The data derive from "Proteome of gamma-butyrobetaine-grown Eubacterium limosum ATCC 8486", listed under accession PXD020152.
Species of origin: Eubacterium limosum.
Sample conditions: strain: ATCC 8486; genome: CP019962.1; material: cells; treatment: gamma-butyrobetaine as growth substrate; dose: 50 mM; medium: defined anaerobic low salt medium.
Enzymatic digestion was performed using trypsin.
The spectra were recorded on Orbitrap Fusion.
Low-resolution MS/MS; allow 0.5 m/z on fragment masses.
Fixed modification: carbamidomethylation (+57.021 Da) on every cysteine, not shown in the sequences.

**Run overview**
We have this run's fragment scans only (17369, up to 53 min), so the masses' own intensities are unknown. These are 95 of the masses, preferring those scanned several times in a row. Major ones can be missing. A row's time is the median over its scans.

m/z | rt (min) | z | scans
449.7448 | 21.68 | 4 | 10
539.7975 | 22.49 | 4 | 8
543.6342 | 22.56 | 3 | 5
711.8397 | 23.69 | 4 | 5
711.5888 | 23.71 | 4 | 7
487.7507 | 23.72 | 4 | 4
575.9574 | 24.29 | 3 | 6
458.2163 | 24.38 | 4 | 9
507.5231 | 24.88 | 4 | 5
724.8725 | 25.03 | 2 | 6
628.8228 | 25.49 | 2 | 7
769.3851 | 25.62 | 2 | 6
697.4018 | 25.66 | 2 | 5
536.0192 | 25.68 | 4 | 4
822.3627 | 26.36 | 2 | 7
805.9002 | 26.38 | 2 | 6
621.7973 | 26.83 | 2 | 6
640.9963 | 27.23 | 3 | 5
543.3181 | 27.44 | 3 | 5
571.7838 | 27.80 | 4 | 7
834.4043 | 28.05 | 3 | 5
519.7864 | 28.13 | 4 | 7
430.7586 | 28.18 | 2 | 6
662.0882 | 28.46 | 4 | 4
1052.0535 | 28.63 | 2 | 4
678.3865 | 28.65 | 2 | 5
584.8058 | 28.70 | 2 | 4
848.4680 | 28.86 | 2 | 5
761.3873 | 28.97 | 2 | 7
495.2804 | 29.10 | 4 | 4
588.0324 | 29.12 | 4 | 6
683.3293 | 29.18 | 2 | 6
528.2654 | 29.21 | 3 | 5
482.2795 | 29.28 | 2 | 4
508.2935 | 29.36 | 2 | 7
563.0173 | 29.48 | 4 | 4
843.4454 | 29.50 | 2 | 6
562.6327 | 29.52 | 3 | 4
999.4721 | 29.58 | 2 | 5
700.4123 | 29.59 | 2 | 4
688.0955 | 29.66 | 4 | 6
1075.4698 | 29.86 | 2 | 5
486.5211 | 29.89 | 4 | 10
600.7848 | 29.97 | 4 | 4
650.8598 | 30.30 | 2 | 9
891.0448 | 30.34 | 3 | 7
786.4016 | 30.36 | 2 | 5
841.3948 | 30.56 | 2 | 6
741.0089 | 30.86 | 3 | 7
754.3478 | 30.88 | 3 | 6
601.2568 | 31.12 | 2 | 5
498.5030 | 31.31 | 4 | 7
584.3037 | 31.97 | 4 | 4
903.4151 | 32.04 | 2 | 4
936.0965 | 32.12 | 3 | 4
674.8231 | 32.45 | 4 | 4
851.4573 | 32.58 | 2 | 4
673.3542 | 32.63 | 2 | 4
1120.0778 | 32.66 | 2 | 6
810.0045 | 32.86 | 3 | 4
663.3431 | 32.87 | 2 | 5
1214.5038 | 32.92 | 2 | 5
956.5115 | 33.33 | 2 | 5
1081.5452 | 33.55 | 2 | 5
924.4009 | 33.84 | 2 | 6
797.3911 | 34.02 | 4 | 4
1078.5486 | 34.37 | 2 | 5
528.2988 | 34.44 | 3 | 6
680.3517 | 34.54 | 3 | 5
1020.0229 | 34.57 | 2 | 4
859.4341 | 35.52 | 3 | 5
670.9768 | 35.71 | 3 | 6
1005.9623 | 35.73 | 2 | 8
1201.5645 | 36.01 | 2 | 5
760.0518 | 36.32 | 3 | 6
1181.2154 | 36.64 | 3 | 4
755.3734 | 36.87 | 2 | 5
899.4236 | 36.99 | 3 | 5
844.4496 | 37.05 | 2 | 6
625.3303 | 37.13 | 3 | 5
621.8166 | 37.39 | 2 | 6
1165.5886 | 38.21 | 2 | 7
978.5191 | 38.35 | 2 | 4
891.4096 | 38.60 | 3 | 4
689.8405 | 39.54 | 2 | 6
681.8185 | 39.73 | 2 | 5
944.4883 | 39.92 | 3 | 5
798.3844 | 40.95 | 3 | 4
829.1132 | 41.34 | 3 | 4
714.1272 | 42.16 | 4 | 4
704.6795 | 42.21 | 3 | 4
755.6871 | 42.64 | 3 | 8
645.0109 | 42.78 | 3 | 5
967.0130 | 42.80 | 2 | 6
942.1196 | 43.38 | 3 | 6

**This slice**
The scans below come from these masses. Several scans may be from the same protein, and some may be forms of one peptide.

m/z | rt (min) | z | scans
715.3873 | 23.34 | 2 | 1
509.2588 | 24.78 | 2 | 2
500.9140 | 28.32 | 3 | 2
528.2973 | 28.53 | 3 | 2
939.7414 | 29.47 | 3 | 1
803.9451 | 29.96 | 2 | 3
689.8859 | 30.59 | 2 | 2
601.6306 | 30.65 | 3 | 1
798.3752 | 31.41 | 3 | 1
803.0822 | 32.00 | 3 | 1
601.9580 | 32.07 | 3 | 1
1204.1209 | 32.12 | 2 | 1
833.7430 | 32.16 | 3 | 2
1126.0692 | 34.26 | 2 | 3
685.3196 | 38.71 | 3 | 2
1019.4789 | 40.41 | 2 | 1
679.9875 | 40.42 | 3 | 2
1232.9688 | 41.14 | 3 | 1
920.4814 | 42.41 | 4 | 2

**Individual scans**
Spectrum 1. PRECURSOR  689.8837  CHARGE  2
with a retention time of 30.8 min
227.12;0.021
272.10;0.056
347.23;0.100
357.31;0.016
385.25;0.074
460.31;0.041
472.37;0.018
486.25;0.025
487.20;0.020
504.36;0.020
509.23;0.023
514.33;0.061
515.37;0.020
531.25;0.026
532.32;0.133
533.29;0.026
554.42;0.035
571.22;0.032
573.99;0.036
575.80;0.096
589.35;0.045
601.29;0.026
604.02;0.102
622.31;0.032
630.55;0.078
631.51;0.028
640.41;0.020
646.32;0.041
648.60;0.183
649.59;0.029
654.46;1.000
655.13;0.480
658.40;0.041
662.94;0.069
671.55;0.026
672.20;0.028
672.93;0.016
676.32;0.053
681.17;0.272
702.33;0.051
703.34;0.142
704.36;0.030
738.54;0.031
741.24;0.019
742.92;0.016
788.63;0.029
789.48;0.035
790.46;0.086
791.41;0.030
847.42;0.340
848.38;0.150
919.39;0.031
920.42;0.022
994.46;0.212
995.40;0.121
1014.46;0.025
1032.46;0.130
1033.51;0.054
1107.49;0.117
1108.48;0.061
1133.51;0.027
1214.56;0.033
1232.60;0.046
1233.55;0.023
Peptide call: TAVLFGSGDAITVK
Posterior probability: 0.99
Other possibilities: none
Fragment annotation: b3+ = 272.10; y3+ = 347.23; b4+ = 385.25; y4+ = 460.31; a5+ = 504.36; y5+ = 531.25; b5+ = 532.32; b5+ M+1 = 533.29; y11++ = 554.42; b6-H2O+ = 571.22; b6+ = 589.35; y12++ = 604.02; y6+ = 646.32; b7-H2O+ = 658.40; b7+ = 676.32; p-H2O++ = 681.17; y7+ = 703.34; y7+ M+1 = 704.36; y8+ = 790.46; y8+ M+1 = 791.41; y9+ = 847.42; b10+ = 919.39; b10+ M+1 = 920.42; y10+ = 994.46; y10+ M+1 = 995.40; b11-H2O+ = 1014.46; b11+ = 1032.46; b11+ M+1 = 1033.51; y11+ = 1107.49; y11+ M+1 = 1108.48; b12+ = 1133.51; b13-H2O+ = 1214.56; b13+ = 1232.60; b13+ M+1 = 1233.55

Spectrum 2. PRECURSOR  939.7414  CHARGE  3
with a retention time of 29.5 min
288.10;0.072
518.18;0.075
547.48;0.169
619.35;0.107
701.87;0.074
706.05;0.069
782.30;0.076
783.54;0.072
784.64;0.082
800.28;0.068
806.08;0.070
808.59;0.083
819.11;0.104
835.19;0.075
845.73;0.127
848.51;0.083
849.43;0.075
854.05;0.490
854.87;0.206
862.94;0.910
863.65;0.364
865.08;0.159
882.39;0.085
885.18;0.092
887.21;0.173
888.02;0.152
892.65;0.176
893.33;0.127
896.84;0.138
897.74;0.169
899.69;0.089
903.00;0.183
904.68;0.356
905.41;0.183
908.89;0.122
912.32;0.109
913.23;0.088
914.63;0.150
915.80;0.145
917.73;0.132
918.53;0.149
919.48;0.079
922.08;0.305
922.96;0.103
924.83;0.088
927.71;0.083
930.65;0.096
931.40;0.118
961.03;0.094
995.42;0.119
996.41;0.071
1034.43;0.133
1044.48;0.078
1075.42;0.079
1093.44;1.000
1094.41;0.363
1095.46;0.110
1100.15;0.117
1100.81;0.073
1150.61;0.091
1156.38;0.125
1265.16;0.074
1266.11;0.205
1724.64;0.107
Peptide call: LYDYIHDNPQCM[Oxidation]SAPVDYTN[Deamidated]DIR
Posterior probability: 0.85
Other possibilities: none
Fragment annotation: y2+ = 288.10; y4+ = 518.18; y9++ = 547.48; y5+ = 619.35; y6+ = 782.30; b14-H2O++ = 854.05; b14++ = 862.94; y15++ = 892.65; b16++ = 961.03; b8+ = 1034.43; y9+ = 1093.44; y9+ M+1 = 1094.41; b18++ = 1100.15; b19++ = 1150.61; b14+ = 1724.64

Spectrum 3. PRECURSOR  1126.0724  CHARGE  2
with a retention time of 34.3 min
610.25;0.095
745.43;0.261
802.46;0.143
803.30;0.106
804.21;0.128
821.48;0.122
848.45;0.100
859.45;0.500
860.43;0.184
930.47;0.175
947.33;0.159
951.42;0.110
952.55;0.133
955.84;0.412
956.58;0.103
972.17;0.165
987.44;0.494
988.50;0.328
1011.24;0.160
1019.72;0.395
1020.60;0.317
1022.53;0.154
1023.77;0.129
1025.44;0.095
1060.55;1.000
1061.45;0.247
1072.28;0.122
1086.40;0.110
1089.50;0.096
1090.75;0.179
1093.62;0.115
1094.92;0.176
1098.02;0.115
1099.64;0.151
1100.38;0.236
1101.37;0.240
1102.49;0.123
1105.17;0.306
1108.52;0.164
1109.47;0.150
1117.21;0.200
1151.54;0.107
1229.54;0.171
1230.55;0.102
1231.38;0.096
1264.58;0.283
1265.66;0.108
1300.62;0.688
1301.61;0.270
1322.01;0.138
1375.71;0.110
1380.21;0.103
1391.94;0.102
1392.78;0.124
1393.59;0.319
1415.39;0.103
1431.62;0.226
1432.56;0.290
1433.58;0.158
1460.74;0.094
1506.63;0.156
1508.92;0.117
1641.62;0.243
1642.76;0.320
Peptide call: IVEGPNPLMAELGAGGPATDVDK
Posterior probability: 0.99
Other possibilities: none
Fragment annotation: b6+ = 610.25; y7+ = 745.43; y8+ or b8-H2O+ = 802.46; y17++ = 821.48; y9+ = 859.45; y9+ M+1 = 860.43; y10+ = 930.47; b9+ = 951.42; y20++ = 955.84; y11+ = 987.44; y11+ M+1 = 988.50; y21++ = 1019.72; b10+ = 1022.53; y12+ = 1100.38; p-H2O++ = 1117.21; b11+ = 1151.54; y13+ = 1229.54; y13+ M+1 = 1230.55; b12+ = 1264.58; b12+ M+1 = 1265.66; y14+ = 1300.62; y14+ M+1 = 1301.61; b14-NH3+ = 1375.71; b14+ = 1392.78; y15+ = 1431.62; b16+ = 1506.63; y17+ = 1641.62

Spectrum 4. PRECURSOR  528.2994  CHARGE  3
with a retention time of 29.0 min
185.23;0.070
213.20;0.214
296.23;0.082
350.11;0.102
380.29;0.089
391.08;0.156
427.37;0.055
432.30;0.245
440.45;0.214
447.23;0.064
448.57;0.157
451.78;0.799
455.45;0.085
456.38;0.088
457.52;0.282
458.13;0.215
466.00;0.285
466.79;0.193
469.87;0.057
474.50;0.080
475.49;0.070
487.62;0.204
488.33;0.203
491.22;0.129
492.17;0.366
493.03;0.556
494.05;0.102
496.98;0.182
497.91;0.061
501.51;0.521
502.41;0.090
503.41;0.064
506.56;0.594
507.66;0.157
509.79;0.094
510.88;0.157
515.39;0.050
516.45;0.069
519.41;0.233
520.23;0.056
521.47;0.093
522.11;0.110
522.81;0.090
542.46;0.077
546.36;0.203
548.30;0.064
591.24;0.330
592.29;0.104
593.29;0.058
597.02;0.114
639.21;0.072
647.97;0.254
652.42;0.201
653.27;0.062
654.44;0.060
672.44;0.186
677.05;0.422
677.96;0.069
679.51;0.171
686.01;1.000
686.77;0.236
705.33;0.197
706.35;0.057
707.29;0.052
Peptide call: IVPTLQPGSVVTDTR
Posterior probability: 0.90
Other possibilities: none
Fragment annotation: a2+ = 185.23; b2+ = 213.20; y3+ = 391.08; b9++ = 447.23; y4+ = 492.17; b10++ = 496.98; b11++ = 546.36; y5+ = 591.24; y5+ M+1 = 592.29; b12++ = 597.02; b6+ = 652.42; b6+ M+1 = 653.27; y13++ = 686.01

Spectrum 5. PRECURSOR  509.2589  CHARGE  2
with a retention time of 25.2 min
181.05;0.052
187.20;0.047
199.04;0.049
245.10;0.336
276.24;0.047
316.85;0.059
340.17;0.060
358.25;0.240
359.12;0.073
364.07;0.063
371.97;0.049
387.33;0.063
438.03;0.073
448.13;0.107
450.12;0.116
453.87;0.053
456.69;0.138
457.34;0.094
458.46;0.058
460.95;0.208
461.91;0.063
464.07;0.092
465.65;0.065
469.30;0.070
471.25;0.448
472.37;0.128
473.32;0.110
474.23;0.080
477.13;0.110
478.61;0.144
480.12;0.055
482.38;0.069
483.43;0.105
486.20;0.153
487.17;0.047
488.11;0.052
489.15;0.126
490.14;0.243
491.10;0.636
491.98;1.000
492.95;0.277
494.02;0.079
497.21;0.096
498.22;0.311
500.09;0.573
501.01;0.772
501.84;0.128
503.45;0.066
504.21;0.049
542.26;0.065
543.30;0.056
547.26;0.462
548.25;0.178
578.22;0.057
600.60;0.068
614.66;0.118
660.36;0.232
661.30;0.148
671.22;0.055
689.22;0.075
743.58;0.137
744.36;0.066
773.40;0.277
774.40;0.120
Peptide call: DELIAEAEK
Posterior probability: 0.99
Other possibilities: none
Fragment annotation: b2+ = 245.10; y2+ = 276.24; b3-H2O+ = 340.17; b3+ = 358.25; b3+ M+1 = 359.12; b4+ = 471.25; b4+ M+1 = 472.37; p-H2O++ = 500.09; b5+ = 542.26; y5+ = 547.26; y5+ M+1 = 548.25; y6+ = 660.36; y7+ = 773.40; y7+ M+1 = 774.40

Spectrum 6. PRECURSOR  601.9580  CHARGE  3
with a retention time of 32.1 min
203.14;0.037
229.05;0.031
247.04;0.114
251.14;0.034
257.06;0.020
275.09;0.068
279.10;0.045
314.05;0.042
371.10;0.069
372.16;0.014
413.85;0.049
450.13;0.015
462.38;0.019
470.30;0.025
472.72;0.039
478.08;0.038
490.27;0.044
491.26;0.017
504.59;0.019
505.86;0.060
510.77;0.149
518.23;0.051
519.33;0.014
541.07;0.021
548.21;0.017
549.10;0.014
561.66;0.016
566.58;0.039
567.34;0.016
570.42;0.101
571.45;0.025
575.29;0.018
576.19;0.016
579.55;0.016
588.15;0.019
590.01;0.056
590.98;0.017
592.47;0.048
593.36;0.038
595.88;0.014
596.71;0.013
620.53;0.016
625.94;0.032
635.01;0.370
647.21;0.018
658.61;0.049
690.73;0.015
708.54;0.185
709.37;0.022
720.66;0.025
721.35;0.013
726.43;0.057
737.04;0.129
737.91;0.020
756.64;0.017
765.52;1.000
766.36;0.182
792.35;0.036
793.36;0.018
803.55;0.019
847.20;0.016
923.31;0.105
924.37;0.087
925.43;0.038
Peptide call: no confident match

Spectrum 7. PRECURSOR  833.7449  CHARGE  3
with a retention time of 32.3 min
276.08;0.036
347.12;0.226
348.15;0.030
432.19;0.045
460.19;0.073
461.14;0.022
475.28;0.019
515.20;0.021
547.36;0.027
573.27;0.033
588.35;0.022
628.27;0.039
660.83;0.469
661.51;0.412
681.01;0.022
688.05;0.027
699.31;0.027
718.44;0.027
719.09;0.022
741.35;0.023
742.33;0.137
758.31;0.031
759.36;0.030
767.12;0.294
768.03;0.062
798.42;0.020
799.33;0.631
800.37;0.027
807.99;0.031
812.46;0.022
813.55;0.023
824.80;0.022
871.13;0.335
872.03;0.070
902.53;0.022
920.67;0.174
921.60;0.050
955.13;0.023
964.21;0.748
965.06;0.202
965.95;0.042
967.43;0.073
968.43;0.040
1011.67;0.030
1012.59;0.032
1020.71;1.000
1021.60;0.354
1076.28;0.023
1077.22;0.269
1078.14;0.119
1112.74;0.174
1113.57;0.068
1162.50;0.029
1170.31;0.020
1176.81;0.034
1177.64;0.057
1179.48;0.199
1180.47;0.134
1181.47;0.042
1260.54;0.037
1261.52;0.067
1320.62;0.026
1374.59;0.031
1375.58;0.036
Peptide call: CDAIISVAHPDFRDELIAEAEK
Posterior probability: 0.99
Other possibilities: none
Fragment annotation: b3+ or y3+ = 347.12; a4+ = 432.19; b4+ = 460.19; b4+ M+1 = 461.14; y5+ = 547.36; b5+ = 573.27; y11++ = 660.83; b7-H2O+ = 741.35; y13++ = 767.12; b14++ = 799.33; b8-H2O+ = 812.46; y15++ = 871.13; y8+ = 902.53; y16++ or b16++ = 920.67; y17++ = 964.21; b9+ = 967.43; b9+ M+1 = 968.43; b18++ = 1012.59; y18++ = 1020.71; y19++ or b19++ = 1077.22; y20++ or b20++ = 1112.74; y21++ = 1170.31; b11+ = 1179.48; b11+ M+1 = 1180.47; y11+ = 1320.62

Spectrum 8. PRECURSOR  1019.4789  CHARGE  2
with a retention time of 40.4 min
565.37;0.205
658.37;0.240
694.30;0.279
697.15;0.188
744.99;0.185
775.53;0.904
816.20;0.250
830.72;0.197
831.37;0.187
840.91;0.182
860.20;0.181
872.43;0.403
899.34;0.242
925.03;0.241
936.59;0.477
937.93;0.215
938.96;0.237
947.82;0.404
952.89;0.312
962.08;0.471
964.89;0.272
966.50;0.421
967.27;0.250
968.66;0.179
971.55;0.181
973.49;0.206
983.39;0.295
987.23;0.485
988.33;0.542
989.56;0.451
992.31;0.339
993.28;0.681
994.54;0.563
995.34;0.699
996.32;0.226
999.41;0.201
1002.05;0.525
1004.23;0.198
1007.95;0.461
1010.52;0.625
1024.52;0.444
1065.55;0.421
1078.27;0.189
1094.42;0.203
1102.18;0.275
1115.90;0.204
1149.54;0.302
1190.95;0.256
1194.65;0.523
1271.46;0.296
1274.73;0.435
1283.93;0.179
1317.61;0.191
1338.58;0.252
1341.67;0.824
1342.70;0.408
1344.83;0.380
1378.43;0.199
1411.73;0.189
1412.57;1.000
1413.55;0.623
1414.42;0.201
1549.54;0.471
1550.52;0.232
Peptide call: DELMHAFEELEEGTFIK
Posterior probability: 0.99
Other possibilities: none
Fragment annotation: y5+ = 565.37; y6+ = 694.30; b6+ = 697.15; y13++ = 775.53; y14++ = 840.91; y8+ = 936.59; y16++ = 962.08; b8+ = 973.49; p-H2O++ = 1010.52; y9+ = 1065.55; y10+ = 1194.65; y11+ = 1341.67; y11+ M+1 = 1342.70; y12+ = 1412.57; y12+ M+1 = 1413.55; y13+ = 1549.54; y13+ M+1 = 1550.52

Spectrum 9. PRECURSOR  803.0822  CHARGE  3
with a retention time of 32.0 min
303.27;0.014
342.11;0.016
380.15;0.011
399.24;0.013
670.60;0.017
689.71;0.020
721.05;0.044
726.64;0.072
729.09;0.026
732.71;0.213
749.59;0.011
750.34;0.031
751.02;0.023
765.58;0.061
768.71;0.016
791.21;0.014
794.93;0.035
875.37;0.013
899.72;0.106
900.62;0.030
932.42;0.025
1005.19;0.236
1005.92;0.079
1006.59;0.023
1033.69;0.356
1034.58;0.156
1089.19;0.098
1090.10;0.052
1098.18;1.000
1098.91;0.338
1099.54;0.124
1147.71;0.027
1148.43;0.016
Against scan 3, the neutral mass is about 156.09 Da heavier. Moved by the same mass, divided by the ion's charge: scan 3's y17++ to 899.72 (y18++ here), y20++ to 1033.69 (y21++ here), y21++ to 1098.18 (y22++ here).
Peptide call: IVEGPNPLMAELGAGGPATDVDKR
Posterior probability: 0.90
Other possibilities: none
Fragment annotation: b4+ = 399.24; y15++ = 729.09; y22+++ = 732.71; y23+++ = 765.58; y18++ = 899.72; y20++ = 1005.19; y21++ = 1033.69; y22-H2O++ = 1089.19; y22++ = 1098.18; y23++ = 1147.71

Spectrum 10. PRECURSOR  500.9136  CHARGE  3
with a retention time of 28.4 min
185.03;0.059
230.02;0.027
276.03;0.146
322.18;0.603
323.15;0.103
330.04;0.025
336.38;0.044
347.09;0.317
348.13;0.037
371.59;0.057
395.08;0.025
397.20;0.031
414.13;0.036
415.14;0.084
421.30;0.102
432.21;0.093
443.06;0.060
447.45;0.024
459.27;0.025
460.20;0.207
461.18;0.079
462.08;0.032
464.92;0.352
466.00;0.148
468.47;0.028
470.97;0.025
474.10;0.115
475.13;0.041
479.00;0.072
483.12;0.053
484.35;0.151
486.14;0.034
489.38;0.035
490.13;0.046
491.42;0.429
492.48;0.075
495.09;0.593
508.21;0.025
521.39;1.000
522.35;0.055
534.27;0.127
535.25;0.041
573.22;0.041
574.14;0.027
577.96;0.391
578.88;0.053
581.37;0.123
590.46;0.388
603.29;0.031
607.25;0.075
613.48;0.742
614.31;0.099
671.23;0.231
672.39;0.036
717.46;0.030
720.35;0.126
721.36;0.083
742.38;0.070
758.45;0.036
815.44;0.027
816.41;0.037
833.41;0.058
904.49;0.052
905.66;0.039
Relative to scan 7, this peptide measures about 998.49 Da lighter. The peaks in common include scan 7's b4+ and b5+. Moved by the same mass, divided by the ion's charge: scan 7's y11+ to 322.18 (y2+ here), y17++ to 464.92 (y8++ here), y18++ to 521.39 (y9++ here).
Peptide call: CDAIISVAHPDFR
Posterior probability: 0.99
Other possibilities: none
Fragment annotation: b2+ = 276.03; y2+ = 322.18; b3+ = 347.09; y7++ = 421.30; a4+ = 432.21; b4+ = 460.20; b4+ M+1 = 461.18; y8++ = 464.92; b9++ = 484.35; p-H2O+++ = 495.09; y9++ = 521.39; y4+ = 534.27; y4+ M+1 = 535.25; b5+ = 573.22; y10++ = 577.96; b11-H2O++ = 581.37; b11++ = 590.46; y11++ = 613.48; y5+ = 671.23; y5+ M+1 = 672.39; y6+ = 742.38

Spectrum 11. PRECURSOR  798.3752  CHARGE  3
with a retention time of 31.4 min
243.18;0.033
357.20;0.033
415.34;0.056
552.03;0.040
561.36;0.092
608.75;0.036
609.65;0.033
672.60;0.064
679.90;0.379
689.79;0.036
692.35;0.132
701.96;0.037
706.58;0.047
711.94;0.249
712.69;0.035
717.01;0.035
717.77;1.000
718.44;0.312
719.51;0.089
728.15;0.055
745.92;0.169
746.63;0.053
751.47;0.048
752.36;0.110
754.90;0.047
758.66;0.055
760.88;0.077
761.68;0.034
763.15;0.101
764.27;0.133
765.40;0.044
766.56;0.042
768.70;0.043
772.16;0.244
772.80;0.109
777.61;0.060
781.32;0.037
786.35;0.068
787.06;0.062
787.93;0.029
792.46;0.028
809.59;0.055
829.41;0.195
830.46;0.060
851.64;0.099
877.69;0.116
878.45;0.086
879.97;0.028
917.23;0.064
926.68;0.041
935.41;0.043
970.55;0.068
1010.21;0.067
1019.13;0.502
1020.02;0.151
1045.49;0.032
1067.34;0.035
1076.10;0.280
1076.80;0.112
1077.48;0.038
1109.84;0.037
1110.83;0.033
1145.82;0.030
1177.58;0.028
Peptide call: IENPADHITWNSWHMSGIER
Posterior probability: 0.99
Other possibilities: none
Fragment annotation: b2+ = 243.18; b3+ = 357.20; y5+ = 561.36; y10++ = 608.75; y17+++ = 679.90; b12++ = 689.79; y6+ = 692.35; y11++ = 701.96; y18+++ = 717.77; y12++ = 752.36; y7+ = 829.41; y7+ M+1 = 830.46; b14++ = 851.64; y14++ = 877.69; y16++ = 970.55; y17++ = 1019.13; b18++ = 1045.49; y18++ = 1076.10; b10+ = 1177.58

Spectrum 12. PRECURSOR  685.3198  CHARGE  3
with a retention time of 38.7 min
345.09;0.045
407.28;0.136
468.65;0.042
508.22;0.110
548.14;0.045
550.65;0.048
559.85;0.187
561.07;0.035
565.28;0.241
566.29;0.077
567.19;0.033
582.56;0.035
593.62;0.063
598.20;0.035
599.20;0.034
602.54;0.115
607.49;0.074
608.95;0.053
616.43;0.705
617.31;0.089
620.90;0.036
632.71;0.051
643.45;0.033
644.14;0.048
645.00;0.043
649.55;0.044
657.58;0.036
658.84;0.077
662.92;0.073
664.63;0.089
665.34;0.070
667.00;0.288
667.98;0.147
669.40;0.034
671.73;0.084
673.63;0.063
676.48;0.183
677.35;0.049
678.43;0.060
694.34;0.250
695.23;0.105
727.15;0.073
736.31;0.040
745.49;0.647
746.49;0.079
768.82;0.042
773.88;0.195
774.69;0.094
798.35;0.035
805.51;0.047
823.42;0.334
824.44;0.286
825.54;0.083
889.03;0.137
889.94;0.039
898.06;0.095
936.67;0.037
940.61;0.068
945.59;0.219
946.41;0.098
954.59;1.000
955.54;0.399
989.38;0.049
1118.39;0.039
Compared with scan 8, this peptide measures about 15.99 Da heavier. Shared peaks include scan 8's y5+ and y6+. Moved by the same mass: that scan's b8+ to 989.38.
Peptide call: DELM[Oxidation]HAFEELEEGTFIK
Posterior probability: 0.99
Other possibilities: none
Fragment annotation: y3+ = 407.28; y8++ = 468.65; y4+ = 508.22; b9++ = 559.85; y5+ = 565.28; y5+ M+1 = 566.29; b10++ = 616.43; b11-H2O++ or y11++ = 671.73; y6+ = 694.34; b12++ = 745.49; b13++ = 773.88; y7+ = 823.42; b15-H2O++ = 889.03; b15++ = 898.06; b16-H2O++ = 945.59; b16++ = 954.59; b8+ = 989.38; b9+ = 1118.39

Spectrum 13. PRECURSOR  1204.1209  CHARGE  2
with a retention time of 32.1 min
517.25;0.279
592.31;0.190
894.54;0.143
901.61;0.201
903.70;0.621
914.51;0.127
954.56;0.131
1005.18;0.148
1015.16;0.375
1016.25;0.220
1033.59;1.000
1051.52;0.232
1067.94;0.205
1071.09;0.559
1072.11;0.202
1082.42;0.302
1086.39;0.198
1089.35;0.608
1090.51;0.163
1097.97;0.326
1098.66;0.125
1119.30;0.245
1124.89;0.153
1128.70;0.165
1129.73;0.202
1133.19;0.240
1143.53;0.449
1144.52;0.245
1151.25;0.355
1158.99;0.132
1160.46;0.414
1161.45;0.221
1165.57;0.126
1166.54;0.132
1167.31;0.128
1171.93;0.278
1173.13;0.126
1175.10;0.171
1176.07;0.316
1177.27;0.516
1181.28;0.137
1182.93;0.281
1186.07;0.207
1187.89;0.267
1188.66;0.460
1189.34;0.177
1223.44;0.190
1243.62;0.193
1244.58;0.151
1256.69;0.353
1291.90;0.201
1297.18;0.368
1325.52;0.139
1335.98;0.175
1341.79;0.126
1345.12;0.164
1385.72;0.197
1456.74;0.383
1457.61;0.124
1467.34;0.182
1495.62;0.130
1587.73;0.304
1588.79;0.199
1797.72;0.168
Same neutral mass as scan 9, in a different charge state and at about the same time. Recurring here: that scan's y20++, y21++ and y22++.
Peptide call: IVEGPNPLMAELGAGGPATDVDKR
Posterior probability: 0.99
Other possibilities: none
Fragment annotation: y4+ = 517.25; b6-H2O+ = 592.31; y20++ = 1005.18; y21++ = 1033.59; y11+ = 1086.39; y22++ = 1097.97; y12+ = 1143.53; y12+ M+1 = 1144.52; y13+ = 1256.69; y14+ = 1385.72; y15+ = 1456.74; y15+ M+1 = 1457.61; y16+ = 1587.73; y16+ M+1 = 1588.79

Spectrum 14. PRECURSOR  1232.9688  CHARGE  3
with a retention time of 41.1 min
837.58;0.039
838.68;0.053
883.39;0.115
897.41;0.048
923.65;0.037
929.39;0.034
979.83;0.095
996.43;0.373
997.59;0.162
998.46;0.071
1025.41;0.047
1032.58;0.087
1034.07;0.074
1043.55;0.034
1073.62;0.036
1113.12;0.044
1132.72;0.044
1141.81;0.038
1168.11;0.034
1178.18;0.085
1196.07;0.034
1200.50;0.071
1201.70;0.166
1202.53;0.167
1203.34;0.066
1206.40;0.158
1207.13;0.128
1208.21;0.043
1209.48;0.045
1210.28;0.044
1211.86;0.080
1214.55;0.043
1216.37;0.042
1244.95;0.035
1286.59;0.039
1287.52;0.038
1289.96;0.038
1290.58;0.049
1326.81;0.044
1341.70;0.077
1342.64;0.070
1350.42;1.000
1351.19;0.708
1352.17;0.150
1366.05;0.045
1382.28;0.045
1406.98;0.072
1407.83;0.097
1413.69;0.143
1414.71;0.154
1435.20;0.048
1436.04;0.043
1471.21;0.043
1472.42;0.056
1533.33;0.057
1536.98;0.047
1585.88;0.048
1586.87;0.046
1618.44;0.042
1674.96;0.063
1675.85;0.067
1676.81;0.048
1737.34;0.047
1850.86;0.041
Peptide call: VAELIVEEIPN[Deamidated]GACLQLGIGGM[Oxidation]PNAVGSLIAESDLK as its M+2 isotope
Posterior probability: 0.20
Other possibilities: VAELIVEEIPNGACLQLGIGGM[Oxidation]PN[Deamidated]AVGSLIAESDLK as its M+2 isotope (0.10)
Fragment annotation, assuming the first: b8+ = 883.39; y20++ = 979.83; b9+ = 996.43; b9+ M+1 = 997.59; y10+ = 1032.58; y21++ = 1043.55; y12+ = 1202.53; y12+ M+1 = 1203.34; y24-H2O++ = 1206.40; y27++ = 1350.42; y14+ = 1413.69; y14+ M+1 = 1414.71; y29++ = 1471.21; y17+ = 1674.96; y17+ M+1 = 1675.85; b17+ = 1850.86

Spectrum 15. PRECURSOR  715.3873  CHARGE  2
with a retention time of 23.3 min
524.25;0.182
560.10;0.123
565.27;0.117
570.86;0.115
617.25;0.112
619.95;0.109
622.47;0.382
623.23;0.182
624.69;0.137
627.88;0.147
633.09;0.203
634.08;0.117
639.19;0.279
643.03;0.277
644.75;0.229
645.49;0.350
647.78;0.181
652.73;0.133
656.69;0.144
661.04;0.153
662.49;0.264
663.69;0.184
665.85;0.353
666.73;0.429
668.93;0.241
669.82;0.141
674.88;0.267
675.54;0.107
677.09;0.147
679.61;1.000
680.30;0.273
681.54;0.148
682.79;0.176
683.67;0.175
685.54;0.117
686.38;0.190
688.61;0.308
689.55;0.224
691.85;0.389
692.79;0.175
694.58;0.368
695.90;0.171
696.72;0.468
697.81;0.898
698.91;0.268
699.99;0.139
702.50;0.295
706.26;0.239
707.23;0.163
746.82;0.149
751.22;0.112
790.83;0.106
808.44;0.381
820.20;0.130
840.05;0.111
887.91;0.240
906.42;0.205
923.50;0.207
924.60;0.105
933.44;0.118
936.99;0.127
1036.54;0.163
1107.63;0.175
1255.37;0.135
Peptide call: GQHAIDGAGVHLVR
Posterior probability: 0.99
Other possibilities: none
Fragment annotation: y4+ = 524.25; b6+ = 622.47; y6+ = 680.30; p-H2O++ = 706.26; y8+ = 808.44; b10+ = 906.42; y9+ = 923.50; y9+ M+1 = 924.60; y10+ = 1036.54; y11+ = 1107.63

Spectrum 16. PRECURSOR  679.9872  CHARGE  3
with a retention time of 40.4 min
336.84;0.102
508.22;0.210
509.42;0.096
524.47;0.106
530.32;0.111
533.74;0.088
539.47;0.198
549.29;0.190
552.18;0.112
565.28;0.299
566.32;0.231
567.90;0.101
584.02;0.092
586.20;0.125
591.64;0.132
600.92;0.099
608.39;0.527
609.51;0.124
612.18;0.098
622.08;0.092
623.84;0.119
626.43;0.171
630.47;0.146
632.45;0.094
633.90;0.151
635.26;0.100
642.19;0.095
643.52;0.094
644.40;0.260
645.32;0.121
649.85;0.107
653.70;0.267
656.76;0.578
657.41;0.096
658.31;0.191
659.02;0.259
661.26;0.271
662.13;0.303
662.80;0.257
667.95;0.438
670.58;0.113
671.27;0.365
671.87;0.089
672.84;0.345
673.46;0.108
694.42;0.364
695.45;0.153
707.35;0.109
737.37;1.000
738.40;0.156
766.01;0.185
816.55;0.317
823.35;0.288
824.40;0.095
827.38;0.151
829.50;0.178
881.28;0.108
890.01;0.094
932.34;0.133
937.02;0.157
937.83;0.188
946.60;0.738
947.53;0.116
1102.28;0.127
Against scan 12, the neutral mass is about 16.00 Da lighter. The peaks in common include that scan's y4+, y5+, y6+ and y7+. Shifted by that mass, divided by the ion's charge: scan 12's b9+ to 1102.28, b10++ to 608.39, b12++ to 737.37, b13++ to 766.01, b15++ to 890.01.
Peptide call: DELMHAFEELEEGTFIK
Posterior probability: 0.99
Other possibilities: none
Fragment annotation: y4+ = 508.22; y5+ = 565.28; b10++ = 608.39; y11++ = 671.27; b11++ = 672.84; y6+ = 694.42; y6+ M+1 = 695.45; b12++ = 737.37; b13++ = 766.01; b14++ = 816.55; y7+ = 823.35; y7+ M+1 = 824.40; b15++ = 890.01; b16++ = 946.60; b9+ = 1102.28

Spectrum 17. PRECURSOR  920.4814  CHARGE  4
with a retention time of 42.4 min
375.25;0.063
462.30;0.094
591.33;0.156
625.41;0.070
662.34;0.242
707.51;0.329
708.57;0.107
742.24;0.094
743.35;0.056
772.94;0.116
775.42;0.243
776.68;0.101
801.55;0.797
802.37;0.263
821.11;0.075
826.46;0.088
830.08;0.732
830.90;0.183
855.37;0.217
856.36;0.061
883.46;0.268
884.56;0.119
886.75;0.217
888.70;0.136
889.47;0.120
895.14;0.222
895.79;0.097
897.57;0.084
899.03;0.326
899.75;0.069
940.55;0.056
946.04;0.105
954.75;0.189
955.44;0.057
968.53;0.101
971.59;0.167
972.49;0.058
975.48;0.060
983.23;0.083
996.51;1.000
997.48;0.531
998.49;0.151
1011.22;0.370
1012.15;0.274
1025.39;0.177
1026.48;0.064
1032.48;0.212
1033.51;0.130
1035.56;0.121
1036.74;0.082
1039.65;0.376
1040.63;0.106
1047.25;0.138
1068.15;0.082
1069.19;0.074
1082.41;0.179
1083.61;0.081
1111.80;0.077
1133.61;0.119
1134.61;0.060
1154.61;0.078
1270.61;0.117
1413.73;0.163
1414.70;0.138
Peptide call: VAELIVEEIPN[Deamidated]GACLQLGIGGMPNAVGSLIAESDLK
Posterior probability: 0.85
Other possibilities: none
Fragment annotation: y3+ = 375.25; y4+ = 462.30; y5+ = 591.33; b6+ = 625.41; y6+ = 662.34; y14++ = 707.51; y15++ = 772.94; y7+ = 775.42; y16++ = 801.55; y17++ = 830.08; b8+ = 883.46; b8+ M+1 = 884.56; y18++ = 886.75; b18++ = 954.75; a9+ = 968.53; y20++ = 971.59; y9+ = 975.48; b9+ = 996.51; b9+ M+1 = 997.48; b19++ = 1011.22; y10+ = 1032.48; y10+ M+1 = 1033.51; y21++ = 1035.56; b20++ = 1039.65; b21++ = 1068.15; b22++ = 1133.61; y14+ = 1413.73; y14+ M+1 = 1414.70

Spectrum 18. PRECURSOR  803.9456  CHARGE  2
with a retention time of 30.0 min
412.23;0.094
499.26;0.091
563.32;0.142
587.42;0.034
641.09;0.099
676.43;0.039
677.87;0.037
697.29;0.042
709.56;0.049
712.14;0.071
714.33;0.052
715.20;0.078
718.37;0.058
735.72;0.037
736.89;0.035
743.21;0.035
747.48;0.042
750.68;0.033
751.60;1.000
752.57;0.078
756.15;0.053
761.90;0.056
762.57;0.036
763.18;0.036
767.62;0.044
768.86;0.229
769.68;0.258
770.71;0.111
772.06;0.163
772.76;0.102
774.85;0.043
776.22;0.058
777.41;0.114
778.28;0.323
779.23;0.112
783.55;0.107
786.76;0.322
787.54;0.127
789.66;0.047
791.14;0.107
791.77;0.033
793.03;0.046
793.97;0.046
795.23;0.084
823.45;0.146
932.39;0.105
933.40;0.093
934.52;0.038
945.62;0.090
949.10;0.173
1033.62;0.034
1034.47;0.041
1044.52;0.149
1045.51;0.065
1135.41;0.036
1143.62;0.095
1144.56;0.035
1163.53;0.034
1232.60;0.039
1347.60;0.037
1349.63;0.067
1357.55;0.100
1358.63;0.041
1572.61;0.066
Peptide call: ALAAHVVENDLVDLK
Posterior probability: 0.90
Other possibilities: none
Fragment annotation: b6+ = 563.32; y5+ = 587.42; y11++ = 641.09; y12++ = 676.43; y14++ = 768.86; p-H2O++ = 795.23; y8+ = 945.62; y9+ = 1044.52; y9+ M+1 = 1045.51; y10+ = 1143.62; y10+ M+1 = 1144.56; b12+ = 1232.60; b13+ = 1347.60

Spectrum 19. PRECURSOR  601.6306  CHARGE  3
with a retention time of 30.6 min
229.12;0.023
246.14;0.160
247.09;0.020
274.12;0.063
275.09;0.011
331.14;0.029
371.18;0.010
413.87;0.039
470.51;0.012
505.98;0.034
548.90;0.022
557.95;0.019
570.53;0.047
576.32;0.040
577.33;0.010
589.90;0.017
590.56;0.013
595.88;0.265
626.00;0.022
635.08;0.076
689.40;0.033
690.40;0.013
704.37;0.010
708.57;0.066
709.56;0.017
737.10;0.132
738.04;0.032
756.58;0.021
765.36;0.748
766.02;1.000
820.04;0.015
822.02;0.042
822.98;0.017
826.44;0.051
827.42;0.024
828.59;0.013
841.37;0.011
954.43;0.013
Peptide call: CLGGFEEAIHISQVDK
Posterior probability: 0.99
Other possibilities: none
Fragment annotation: a2+ = 246.14; b2+ = 274.12; b3+ = 331.14; y7++ = 413.87; y9++ = 505.98; y10++ = 570.53; y5+ = 576.32; y5+ M+1 = 577.33; p-H2O+++ = 595.88; y11-H2O++ = 626.00; y11++ = 635.08; y6+ = 689.40; y6+ M+1 = 690.40; y12++ = 708.57; y13++ = 737.10; y14++ = 765.36; y15++ = 822.02; y7+ = 826.44; y7+ M+1 = 827.42

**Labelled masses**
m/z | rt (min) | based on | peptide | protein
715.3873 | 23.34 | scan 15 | GQHAIDGAGVHLVR | Quercetin 2,3-dioxygenase (A0AAC9QX11)
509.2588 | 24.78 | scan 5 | DELIAEAEK | Butyryl-CoA:acetate CoA-transferase (A0AAC9QXY4)
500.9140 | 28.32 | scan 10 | CDAIISVAHPDFR | Butyryl-CoA:acetate CoA-transferase (A0AAC9QXY4)
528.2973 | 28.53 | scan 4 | IVPTLQPGSVVTDTR | Butyryl-CoA:acetate CoA-transferase (A0AAC9QXY4)
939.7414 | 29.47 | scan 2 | LYDYIHDNPQCM[Oxidation]SAPVDYTN[Deamidated]DIR | Butyryl-CoA:acetate CoA-transferase (A0AAC9QXY4)
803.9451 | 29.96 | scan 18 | ALAAHVVENDLVDLK | Butyryl-CoA:acetate CoA-transferase (A0AAC9QXY4)
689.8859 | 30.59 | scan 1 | TAVLFGSGDAITVK | Quercetin 2,3-dioxygenase (A0AAC9QX11)
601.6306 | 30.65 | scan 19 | CLGGFEEAIHISQVDK | Butyryl-CoA:acetate CoA-transferase (A0AAC9QXY4)
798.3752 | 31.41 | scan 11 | IENPADHITWNSWHMSGIER | Butyryl-CoA:acetate CoA-transferase (A0AAC9QXY4)
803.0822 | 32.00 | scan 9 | IVEGPNPLMAELGAGGPATDVDKR | Butyryl-CoA:acetate CoA-transferase (A0AAC9QXY4)
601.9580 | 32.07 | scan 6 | unknown | -
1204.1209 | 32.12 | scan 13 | IVEGPNPLMAELGAGGPATDVDKR | Butyryl-CoA:acetate CoA-transferase (A0AAC9QXY4)
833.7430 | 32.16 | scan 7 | CDAIISVAHPDFRDELIAEAEK | Butyryl-CoA:acetate CoA-transferase (A0AAC9QXY4)
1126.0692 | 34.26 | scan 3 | IVEGPNPLMAELGAGGPATDVDK | Butyryl-CoA:acetate CoA-transferase (A0AAC9QXY4)
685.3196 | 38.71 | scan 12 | DELM[Oxidation]HAFEELEEGTFIK | Quercetin 2,3-dioxygenase (A0AAC9QX11)
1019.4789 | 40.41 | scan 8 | DELMHAFEELEEGTFIK | Quercetin 2,3-dioxygenase (A0AAC9QX11)
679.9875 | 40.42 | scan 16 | DELMHAFEELEEGTFIK | Quercetin 2,3-dioxygenase (A0AAC9QX11)
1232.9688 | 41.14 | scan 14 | VAELIVEEIPN[Deamidated]GACLQLGIGGM[Oxidation]PNAVGSLIAESDLK as its M+2 isotope (only a guess) | Butyryl-CoA:acetate CoA-transferase (A0AAC9QXY4), if the peptide is right
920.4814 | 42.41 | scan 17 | VAELIVEEIPN[Deamidated]GACLQLGIGGMPNAVGSLIAESDLK | Butyryl-CoA:acetate CoA-transferase (A0AAC9QXY4)

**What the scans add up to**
- Scans 1, 8, 12, 15 and 16: 3 peptides of Quercetin 2,3-dioxygenase (B2M23_18075, A0AAC9QX11). These scans cover residues 12-25, 214-227 and 260-276 of its 281 residues.
- Scans 2, 3, 4, 5, 7, 9, 10, 11, 13, 17, 18 and 19: 11 peptides of Butyryl-CoA:acetate CoA-transferase (B2M23_20590, A0AAC9QXY4). These scans cover residues 42-56, 71-90, 165-240, 285-307, 380-394 and 418-439 of its 450 residues. Scan 14 may belong here too.